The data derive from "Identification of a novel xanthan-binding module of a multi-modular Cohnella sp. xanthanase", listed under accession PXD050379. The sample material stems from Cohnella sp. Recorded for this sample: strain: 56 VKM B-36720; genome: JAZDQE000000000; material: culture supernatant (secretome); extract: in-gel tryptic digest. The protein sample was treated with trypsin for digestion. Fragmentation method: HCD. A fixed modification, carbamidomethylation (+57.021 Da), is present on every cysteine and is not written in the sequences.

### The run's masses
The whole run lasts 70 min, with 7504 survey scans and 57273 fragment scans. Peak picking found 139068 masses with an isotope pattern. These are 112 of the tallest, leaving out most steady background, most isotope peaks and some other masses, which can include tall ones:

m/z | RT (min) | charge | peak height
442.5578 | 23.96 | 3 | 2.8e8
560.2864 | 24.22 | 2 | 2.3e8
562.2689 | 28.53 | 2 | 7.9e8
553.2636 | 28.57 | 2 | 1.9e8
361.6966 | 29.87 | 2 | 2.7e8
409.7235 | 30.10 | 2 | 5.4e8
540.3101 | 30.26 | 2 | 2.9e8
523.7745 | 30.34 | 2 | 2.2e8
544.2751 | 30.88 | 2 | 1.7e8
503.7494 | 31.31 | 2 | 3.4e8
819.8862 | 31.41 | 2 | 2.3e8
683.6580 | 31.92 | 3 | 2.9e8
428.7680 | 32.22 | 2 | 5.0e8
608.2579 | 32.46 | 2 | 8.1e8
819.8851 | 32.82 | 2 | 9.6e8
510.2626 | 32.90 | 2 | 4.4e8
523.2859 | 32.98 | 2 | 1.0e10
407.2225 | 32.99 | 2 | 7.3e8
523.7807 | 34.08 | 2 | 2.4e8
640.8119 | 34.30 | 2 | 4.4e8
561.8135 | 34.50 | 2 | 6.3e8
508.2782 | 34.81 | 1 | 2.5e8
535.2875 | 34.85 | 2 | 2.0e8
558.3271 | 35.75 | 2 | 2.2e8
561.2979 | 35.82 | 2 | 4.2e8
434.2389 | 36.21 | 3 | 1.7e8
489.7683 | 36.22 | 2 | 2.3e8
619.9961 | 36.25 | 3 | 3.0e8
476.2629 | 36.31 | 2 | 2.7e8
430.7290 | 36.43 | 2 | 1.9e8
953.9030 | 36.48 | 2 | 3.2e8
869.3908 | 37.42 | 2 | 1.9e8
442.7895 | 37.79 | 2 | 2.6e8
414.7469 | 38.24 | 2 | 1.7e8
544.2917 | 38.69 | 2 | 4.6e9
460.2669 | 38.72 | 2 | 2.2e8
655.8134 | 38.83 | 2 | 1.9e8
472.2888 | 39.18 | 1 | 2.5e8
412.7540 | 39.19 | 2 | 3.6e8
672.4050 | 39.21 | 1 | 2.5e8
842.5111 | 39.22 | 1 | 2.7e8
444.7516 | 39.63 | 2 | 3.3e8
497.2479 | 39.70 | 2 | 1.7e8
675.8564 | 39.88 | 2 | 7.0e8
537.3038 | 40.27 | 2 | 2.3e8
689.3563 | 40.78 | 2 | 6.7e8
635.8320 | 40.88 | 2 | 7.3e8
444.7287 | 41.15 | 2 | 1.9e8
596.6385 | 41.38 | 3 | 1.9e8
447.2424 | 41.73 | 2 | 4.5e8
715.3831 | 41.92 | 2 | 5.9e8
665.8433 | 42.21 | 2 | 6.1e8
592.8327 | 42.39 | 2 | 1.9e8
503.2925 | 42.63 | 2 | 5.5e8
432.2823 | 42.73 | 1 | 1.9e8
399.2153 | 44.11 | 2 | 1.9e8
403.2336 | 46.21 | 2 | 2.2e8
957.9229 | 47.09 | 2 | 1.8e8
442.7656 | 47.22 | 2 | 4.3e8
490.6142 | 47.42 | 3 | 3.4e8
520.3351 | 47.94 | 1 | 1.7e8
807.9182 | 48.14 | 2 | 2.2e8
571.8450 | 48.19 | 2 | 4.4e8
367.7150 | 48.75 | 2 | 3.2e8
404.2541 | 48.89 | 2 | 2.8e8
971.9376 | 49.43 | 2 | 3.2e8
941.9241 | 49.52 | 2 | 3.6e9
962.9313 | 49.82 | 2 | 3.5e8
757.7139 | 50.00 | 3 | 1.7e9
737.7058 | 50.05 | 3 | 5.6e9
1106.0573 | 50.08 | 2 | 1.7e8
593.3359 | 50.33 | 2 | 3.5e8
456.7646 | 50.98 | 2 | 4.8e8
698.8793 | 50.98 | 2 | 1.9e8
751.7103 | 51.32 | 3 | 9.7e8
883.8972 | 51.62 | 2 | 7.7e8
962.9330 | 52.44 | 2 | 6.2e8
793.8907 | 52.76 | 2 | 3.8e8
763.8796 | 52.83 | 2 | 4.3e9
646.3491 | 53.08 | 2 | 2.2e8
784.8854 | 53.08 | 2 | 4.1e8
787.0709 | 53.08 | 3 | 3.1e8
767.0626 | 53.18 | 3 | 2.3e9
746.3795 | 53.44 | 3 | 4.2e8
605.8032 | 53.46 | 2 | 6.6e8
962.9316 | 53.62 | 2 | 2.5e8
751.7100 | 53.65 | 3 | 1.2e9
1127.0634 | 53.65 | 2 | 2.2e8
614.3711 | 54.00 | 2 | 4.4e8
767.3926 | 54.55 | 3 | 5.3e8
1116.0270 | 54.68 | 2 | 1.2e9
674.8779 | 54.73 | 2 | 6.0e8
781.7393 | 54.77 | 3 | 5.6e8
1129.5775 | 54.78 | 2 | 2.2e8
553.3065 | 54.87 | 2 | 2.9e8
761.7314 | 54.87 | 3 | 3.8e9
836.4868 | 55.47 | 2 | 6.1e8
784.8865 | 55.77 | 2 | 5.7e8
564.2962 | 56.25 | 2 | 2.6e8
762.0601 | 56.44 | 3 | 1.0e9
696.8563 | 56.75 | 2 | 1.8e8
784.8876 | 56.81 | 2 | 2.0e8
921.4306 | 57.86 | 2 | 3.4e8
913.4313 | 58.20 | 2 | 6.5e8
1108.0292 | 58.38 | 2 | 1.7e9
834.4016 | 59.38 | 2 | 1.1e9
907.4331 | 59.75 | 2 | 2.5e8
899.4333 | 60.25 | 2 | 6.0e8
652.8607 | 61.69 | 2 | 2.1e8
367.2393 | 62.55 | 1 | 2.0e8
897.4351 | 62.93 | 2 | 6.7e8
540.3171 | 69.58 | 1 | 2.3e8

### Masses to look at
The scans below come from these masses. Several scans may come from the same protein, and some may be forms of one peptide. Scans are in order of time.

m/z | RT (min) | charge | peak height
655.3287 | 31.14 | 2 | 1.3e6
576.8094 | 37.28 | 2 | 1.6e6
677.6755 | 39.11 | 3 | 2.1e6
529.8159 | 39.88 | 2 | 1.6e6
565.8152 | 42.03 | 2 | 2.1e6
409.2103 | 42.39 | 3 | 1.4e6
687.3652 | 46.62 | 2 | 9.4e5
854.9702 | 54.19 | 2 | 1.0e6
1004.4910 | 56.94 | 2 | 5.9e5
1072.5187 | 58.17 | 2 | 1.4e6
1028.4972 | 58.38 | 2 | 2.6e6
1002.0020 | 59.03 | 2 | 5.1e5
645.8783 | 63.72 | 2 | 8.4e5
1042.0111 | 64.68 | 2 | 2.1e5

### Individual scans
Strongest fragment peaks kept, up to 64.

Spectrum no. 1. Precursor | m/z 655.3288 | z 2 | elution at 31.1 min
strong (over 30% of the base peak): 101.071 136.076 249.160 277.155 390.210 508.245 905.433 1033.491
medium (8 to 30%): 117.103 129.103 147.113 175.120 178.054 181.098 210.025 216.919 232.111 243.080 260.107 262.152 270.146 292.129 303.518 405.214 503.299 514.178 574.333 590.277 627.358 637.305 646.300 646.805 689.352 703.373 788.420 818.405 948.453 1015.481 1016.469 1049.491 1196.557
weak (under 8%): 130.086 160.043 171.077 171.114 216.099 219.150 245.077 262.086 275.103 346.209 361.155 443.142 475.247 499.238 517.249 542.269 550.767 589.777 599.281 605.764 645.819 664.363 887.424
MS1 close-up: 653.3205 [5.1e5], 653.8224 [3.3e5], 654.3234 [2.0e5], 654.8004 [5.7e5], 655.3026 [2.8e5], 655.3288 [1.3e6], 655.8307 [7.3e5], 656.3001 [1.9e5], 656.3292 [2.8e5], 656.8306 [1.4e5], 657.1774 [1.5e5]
Candidates:
  IYQSDEAIQSR 0.99
Source protein: histidine kinase (KB449_13780, A0ABT6TGS6, Cohnella hashimotonis)
Peak labels:
101.071,imm(Q)
136.076,imm(Y)
175.120,y1
216.099,internal-QS
245.077,internal-DE
249.160,a2
262.152,y2
277.155,b2
292.129,internal-YQ
390.210,y3
405.214,b3
503.299,y4
508.245,y9-18^2
517.249,y9^2
574.333,y5
589.777,y10-18^2
590.277,y10-17^2
646.805,parent-17^2
703.373,y6
818.405,y7
887.424,y8-18
905.433,y8
1015.481,y9-18
1016.469,y9-17
1033.491,y9
1196.557,y10

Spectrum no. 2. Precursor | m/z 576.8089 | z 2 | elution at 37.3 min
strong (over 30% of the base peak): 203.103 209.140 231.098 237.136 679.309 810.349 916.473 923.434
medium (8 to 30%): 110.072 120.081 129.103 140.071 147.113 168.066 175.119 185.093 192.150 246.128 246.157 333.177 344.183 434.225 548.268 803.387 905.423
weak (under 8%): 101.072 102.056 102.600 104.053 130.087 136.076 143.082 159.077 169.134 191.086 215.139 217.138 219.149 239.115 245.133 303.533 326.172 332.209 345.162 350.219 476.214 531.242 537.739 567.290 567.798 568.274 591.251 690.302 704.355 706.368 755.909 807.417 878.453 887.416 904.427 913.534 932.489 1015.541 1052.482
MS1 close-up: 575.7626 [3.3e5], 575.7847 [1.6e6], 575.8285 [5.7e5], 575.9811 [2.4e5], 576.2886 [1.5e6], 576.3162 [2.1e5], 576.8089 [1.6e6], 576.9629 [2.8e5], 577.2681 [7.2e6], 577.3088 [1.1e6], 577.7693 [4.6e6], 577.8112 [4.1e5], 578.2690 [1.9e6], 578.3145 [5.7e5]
Candidates:
  HVLLVDDDAR 0.99
Source protein: a variant or close relative of histidine kinase (KB449_13780, A0ABT6TGS6, Cohnella hashimotonis)
Peak labels:
110.072,imm(H)
175.119,y1
209.140,a2
237.136,b2
246.157,y2
332.209,b3-18
350.219,b3
476.214,y4
567.798,parent-18^2
690.302,y6
803.387,y7
916.473,y8
1015.541,y9
Probably co-isolated: TELMMNTGEK (2+, m/z 577.27): y1 147.113, b2 231.098, y3 333.177, b3 344.183, y4 434.225, y5 548.268, y6 679.309, y7 810.349, y8 923.434, y9 1052.482

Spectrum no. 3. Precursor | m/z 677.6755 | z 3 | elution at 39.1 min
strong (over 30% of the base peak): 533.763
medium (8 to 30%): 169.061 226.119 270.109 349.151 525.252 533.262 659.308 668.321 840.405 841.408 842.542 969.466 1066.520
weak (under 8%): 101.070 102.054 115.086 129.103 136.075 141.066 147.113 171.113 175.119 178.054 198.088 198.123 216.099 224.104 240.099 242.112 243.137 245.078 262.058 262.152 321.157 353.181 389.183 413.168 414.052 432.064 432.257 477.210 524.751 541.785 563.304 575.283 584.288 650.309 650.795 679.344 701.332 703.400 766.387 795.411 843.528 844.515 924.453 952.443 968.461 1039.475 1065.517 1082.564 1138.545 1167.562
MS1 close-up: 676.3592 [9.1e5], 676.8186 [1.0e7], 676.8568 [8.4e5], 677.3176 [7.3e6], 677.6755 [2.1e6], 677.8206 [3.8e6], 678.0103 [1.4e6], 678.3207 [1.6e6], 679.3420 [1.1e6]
Candidates:
  QQLELQNTNEELEDKAK as its M+1 isotope 0.60
Source protein: histidine kinase (KB449_13780, A0ABT6TGS6, Cohnella hashimotonis), if the peptide is right
Peak labels:
101.070,a1
102.054,imm(E)
129.103,y1-18
147.113,y1
240.099,b2-17
353.181,b3-17
701.332,y12-17^2
703.400,y6
766.387,y13^2

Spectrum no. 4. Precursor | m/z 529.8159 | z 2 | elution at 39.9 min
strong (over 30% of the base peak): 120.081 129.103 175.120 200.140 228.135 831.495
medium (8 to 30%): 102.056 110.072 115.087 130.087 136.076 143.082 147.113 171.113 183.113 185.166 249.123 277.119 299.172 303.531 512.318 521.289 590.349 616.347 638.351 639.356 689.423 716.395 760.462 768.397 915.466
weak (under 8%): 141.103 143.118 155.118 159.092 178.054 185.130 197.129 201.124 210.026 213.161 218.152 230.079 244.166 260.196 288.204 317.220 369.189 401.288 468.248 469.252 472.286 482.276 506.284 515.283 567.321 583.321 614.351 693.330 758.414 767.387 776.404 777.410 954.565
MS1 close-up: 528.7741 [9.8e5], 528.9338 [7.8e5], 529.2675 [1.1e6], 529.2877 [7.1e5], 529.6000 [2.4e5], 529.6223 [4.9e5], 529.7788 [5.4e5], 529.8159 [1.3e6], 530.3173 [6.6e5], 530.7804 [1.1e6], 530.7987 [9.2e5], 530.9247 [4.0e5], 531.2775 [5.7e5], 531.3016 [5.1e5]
Candidates:
  NIAAVTTAVAK 0.99
Source protein: histidine kinase (KB449_13780, A0ABT6TGS6, Cohnella hashimotonis)
Peak labels:
129.103,y1-18
130.087,y1-17
147.113,y1
200.140,a2
201.124,y2-17
218.152,y2
228.135,b2
299.172,b3
317.220,y3
590.349,y6
689.423,y7
760.462,y8
831.495,y9

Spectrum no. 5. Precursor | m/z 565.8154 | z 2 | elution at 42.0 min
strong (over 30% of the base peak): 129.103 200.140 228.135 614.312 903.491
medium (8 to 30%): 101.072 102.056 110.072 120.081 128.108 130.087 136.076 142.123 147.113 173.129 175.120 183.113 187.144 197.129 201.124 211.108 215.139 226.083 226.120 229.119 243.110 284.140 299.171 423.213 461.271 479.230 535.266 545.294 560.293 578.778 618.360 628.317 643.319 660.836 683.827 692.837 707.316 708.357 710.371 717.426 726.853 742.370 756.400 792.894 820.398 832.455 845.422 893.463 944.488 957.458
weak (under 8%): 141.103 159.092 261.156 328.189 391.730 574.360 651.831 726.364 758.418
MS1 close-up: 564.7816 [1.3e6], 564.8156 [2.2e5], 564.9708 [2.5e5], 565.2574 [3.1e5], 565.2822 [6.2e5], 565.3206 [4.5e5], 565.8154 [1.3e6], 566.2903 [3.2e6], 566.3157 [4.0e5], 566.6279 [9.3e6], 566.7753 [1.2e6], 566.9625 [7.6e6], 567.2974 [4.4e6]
Candidates:
  NIADVTTAVAR 0.99
Source protein: histidine kinase (KB449_13780, A0ABT6TGS6, Cohnella hashimotonis)
Peak labels:
175.120,y1
200.140,a2
211.108,b2-17
228.135,b2
299.171,b3
614.312,b6
618.360,y6
717.426,y7
832.455,y8
903.491,y9

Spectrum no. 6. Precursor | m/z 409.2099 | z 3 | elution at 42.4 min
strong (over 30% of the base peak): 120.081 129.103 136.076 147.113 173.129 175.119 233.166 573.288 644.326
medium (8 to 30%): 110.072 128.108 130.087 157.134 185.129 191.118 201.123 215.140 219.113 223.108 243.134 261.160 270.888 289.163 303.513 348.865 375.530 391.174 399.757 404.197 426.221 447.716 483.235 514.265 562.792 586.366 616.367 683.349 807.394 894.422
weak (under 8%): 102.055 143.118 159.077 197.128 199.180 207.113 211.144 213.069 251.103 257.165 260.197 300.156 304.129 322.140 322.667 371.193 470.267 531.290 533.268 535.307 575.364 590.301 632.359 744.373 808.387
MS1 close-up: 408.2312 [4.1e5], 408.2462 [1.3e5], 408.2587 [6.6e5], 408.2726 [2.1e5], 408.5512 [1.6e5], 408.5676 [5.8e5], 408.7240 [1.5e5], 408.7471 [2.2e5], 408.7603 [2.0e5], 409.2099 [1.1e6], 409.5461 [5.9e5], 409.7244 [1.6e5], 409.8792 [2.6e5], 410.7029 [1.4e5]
Candidates:
  LFASYAFHNR 0.99
Source protein: histidine kinase (KB449_13780, A0ABT6TGS6, Cohnella hashimotonis)
Peak labels:
110.072,imm(H)
120.081,imm(F)
136.076,imm(Y)
159.077,internal-AS
175.119,y1
191.118,internal-FA-28
219.113,internal-FA
223.108,internal-SY-28
233.166,a2
251.103,internal-SY
261.160,b2
289.163,y2
304.129,internal-ASY-18
322.140,internal-ASY
322.667,y5^2
404.197,y6^2
426.221,y3
447.716,y7^2
483.235,y8^2
573.288,y4
644.326,y5
807.394,y6
894.422,y7

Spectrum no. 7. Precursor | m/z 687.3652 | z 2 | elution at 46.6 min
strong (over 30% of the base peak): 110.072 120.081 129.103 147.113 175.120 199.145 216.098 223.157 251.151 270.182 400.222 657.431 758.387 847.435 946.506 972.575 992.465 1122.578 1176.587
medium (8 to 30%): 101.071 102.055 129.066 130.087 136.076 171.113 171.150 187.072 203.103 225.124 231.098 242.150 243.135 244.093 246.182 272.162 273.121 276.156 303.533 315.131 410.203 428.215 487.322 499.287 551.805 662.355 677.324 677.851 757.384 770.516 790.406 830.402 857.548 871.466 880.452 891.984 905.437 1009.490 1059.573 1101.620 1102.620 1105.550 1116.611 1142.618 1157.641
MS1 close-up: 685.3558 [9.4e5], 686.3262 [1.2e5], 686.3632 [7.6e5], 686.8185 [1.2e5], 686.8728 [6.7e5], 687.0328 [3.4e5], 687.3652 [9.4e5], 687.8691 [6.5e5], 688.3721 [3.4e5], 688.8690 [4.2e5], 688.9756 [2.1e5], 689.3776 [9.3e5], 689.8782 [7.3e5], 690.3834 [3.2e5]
Candidates:
  AGEGLVGQCLIEK 0.90
Source protein: histidine kinase (KB449_13780, A0ABT6TGS6, Cohnella hashimotonis)
Peak labels:
101.071,a2
102.055,imm(E)
129.066,b2
129.103,y1-18
130.087,y1-17
147.113,y1
244.093,internal-GEG
270.182,internal-GLV
276.156,y2
315.131,b4
400.222,a5
410.203,b5-18
428.215,b5
662.355,y5
830.402,y7-17
847.435,y7
946.506,y8
1116.611,y10

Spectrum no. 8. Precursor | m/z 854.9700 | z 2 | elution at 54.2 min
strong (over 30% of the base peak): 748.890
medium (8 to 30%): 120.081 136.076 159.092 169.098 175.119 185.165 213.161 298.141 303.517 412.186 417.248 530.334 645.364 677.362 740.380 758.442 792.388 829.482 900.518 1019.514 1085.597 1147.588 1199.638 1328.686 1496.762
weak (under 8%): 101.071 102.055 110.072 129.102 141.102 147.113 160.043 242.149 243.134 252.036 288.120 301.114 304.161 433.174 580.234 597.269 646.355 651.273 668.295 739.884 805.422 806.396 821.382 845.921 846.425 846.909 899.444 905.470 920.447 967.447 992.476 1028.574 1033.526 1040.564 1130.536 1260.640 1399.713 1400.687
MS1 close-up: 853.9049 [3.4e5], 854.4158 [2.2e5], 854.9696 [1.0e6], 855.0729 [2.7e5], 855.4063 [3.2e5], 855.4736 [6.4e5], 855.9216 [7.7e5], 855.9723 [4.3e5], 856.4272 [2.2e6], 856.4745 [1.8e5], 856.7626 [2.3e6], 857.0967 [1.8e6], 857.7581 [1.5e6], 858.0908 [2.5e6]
Candidates:
  VLPAENGQAAIDILER 0.99
Source protein: histidine kinase (KB449_13780, A0ABT6TGS6, Cohnella hashimotonis)
Peak labels:
101.071,imm(Q)
102.055,imm(E)
141.102,internal-PA-28
169.098,internal-PA
175.119,y1
185.165,a2
213.161,b2
243.134,internal-LE
298.141,internal-PAE
301.114,internal-ENG
304.161,y2
412.186,internal-PAEN
417.248,y3
530.334,y4
645.364,y5
739.884,y14-18^2
740.380,y14-17^2
748.890,y14^2
758.442,y6
792.388,b8-17
805.422,y15^2
829.482,y7
900.518,y8
1028.574,y9
1085.597,y10
1199.638,y11
1328.686,y12
1399.713,y13
1496.762,y14

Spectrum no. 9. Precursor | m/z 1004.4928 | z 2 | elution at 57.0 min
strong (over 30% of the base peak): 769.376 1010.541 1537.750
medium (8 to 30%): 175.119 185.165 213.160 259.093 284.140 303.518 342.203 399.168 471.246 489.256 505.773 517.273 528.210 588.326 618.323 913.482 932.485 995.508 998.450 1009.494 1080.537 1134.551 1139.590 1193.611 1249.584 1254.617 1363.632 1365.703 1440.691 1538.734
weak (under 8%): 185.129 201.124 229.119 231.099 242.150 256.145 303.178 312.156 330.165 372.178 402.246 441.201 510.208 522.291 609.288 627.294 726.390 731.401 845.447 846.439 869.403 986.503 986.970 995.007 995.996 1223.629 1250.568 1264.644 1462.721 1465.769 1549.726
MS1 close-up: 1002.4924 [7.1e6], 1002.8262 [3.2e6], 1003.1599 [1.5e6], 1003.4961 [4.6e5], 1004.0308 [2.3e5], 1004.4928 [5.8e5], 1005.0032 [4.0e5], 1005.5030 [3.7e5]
Candidates:
  DLTESVNN[+0.9840]MASNLTDQVR 0.85
Source protein: histidine kinase (KB449_13780, A0ABT6TGS6, Cohnella hashimotonis)
Peak labels:
175.119,y1
201.124,a2
229.119,b2
312.156,b3-18
330.165,b3
402.246,y3
441.201,b4-18
517.273,y4
618.323,y5
627.294,b6-18
731.401,y6
845.447,y7
932.485,y8
986.503,y9-17
1134.551,y10
1249.584,y11
1363.632,y12
1462.721,y13
1549.726,y14

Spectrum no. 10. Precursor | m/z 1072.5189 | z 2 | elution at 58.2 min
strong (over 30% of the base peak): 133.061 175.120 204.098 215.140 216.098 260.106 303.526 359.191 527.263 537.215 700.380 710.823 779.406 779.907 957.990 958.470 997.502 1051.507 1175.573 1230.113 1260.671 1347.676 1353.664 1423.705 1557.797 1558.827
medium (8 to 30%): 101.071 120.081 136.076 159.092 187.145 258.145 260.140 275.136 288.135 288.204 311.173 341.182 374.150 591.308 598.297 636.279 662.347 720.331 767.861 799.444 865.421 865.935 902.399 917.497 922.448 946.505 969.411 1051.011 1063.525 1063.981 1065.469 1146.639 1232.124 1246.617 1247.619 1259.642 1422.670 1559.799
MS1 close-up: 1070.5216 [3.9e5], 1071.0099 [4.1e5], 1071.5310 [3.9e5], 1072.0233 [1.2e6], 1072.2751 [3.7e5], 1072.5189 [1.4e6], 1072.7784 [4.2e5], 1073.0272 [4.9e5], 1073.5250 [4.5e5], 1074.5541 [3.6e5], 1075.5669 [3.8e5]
Candidates:
  NTIN[+0.9840]TM[+15.9949]VDQLSTFASEVTR 0.70
  NTINTM[+15.9949]VDQLSTFASEVTR as its M+1 isotope 0.10
Source protein: histidine kinase (KB449_13780, A0ABT6TGS6, Cohnella hashimotonis), if the peptide is right
Peak labels (best match):
101.071,imm(Q)
120.081,imm(F)
175.120,y1
216.098,b2
311.173,b3-18
591.308,y5
662.347,y6
997.502,y9
1353.664,y12

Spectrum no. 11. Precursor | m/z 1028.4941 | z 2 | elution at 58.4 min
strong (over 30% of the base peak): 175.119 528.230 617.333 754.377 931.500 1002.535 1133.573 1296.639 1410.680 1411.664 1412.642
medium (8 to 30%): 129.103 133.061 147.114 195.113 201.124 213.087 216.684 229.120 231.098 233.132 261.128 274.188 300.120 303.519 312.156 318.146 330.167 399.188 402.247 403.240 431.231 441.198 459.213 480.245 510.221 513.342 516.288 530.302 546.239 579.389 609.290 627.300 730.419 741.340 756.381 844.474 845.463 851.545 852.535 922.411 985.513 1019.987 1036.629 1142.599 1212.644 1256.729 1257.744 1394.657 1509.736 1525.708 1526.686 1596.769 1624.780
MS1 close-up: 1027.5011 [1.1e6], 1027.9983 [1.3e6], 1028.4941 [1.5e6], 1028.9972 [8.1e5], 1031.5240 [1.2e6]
Candidates:
  DLTESVNYMASNLTNQVR as its M+1 isotope 0.99
Source protein: histidine kinase (KB449_13780, A0ABT6TGS6, Cohnella hashimotonis)
Peak labels:
175.119,y1
201.124,a2
213.087,internal-TE-18
229.120,b2
231.098,internal-TE
274.188,y2
312.156,b3-18
330.167,b3
402.247,y3
441.198,b4-18
459.213,b4
516.288,y4
528.230,b5-18
546.239,b5
617.333,y5
627.300,b6-18
730.419,y6
741.340,b7-18
844.474,y7
922.411,b8
931.500,y8
985.513,y9-17
1002.535,y9
1133.573,y10
1296.639,y11
1410.680,y12
1509.736,y13
1596.769,y14

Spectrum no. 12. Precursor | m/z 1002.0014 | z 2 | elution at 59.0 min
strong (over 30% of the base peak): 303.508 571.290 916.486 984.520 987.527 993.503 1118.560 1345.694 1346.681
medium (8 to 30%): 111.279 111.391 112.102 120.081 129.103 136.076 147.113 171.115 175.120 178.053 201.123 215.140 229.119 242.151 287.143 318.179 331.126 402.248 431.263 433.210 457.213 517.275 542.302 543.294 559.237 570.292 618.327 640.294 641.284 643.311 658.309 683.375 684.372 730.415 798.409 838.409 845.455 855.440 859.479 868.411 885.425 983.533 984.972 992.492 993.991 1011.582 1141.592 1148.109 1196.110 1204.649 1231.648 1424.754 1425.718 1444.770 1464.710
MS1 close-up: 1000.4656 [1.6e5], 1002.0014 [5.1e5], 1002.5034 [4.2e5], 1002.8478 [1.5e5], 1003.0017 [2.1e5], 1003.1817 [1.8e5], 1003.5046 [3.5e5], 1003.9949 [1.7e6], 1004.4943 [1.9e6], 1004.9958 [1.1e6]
Candidates:
  DLTDNVNIMAANLTDQVR 0.99
Source protein: histidine kinase (KB449_13780, A0ABT6TGS6, Cohnella hashimotonis)
Peak labels:
175.120,y1
201.123,a2
215.140,internal-LT
229.119,b2
331.126,internal-TDN
402.248,y3
517.275,y4
559.237,b5
618.327,y5
640.294,b6-18
641.284,b6-17
658.309,b6
845.455,y7
868.411,b8-17
885.425,b8
916.486,y8
987.527,y9
993.503,parent-17^2
1118.560,y10
1231.648,y11
1345.694,y12
1444.770,y13

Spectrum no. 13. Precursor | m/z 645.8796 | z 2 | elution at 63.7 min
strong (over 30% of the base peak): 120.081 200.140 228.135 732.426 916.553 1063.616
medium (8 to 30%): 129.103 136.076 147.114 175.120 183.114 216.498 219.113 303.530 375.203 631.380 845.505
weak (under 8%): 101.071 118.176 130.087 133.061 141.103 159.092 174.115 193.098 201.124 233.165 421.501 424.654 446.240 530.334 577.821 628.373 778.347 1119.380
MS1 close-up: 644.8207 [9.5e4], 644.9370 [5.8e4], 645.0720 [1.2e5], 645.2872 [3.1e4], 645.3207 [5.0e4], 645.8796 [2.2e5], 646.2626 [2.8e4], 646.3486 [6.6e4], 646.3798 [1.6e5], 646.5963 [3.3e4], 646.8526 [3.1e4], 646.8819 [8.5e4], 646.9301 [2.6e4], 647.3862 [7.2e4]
Candidates:
  NIFALTTILER 0.99
Source protein: histidine kinase (KB449_13780, A0ABT6TGS6, Cohnella hashimotonis)
Peak labels:
120.081,imm(F)
175.120,y1
200.140,a2
219.113,internal-FA
228.135,b2
375.203,b3
446.240,b4
530.334,y4
631.380,y5
732.426,y6
845.505,y7
916.553,y8
1063.616,y9

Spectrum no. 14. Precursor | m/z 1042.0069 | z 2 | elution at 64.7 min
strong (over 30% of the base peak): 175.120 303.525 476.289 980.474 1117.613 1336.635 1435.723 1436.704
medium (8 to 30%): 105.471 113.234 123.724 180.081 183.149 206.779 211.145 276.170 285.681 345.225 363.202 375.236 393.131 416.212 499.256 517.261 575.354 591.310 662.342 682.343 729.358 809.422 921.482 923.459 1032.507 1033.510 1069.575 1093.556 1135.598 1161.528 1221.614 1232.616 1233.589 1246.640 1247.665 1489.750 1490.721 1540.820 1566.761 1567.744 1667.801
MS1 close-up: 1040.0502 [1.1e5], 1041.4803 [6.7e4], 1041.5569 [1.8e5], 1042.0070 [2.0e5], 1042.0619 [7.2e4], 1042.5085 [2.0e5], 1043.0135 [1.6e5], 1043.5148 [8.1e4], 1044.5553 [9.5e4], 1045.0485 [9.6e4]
Candidates:
  STINTMVDQLGNFASEVTR 0.90
Source protein: histidine kinase (KB449_13780, A0ABT6TGS6, Cohnella hashimotonis)
Peak labels:
175.120,y1
276.170,y2
375.236,y3
416.212,b4
499.256,b5-18
517.261,b5
591.310,y5
662.342,y6
729.358,b7-18
809.422,y7
923.459,y8
980.474,y9
1033.510,parent-17^2
1093.556,y10
1221.614,y11
1336.635,y12
1435.723,y13
1566.761,y14
1667.801,y15

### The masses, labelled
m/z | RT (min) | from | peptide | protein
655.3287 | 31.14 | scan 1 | IYQSDEAIQSR | histidine kinase (A0ABT6TGS6)
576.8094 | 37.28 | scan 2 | HVLLVDDDAR | a variant or close relative of histidine kinase (A0ABT6TGS6)
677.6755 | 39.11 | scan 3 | QQLELQNTNEELEDKAK as its M+1 isotope (uncertain) | histidine kinase (A0ABT6TGS6), if the peptide is right
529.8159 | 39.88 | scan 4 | NIAAVTTAVAK | histidine kinase (A0ABT6TGS6)
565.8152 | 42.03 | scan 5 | NIADVTTAVAR | histidine kinase (A0ABT6TGS6)
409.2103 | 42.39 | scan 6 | LFASYAFHNR | histidine kinase (A0ABT6TGS6)
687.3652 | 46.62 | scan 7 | AGEGLVGQCLIEK | histidine kinase (A0ABT6TGS6)
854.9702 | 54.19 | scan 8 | VLPAENGQAAIDILER | histidine kinase (A0ABT6TGS6)
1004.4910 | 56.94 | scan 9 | DLTESVNN[+0.9840]MASNLTDQVR | histidine kinase (A0ABT6TGS6)
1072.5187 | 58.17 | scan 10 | NTIN[+0.9840]TM[+15.9949]VDQLSTFASEVTR (uncertain) | histidine kinase (A0ABT6TGS6), if the peptide is right
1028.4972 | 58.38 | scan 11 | DLTESVNYMASNLTNQVR as its M+1 isotope | histidine kinase (A0ABT6TGS6)
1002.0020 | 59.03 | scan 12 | DLTDNVNIMAANLTDQVR | histidine kinase (A0ABT6TGS6)
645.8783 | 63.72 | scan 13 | NIFALTTILER | histidine kinase (A0ABT6TGS6)
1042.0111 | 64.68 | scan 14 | STINTMVDQLGNFASEVTR | histidine kinase (A0ABT6TGS6)

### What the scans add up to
- Scans 1, 2, 4, 5, 6, 7, 8, 9, 11, 12, 13 and 14: 12 peptides of histidine kinase (KB449_13780, A0ABT6TGS6, Cohnella hashimotonis) or of its close relatives. Scans 3 and 10 may belong here too.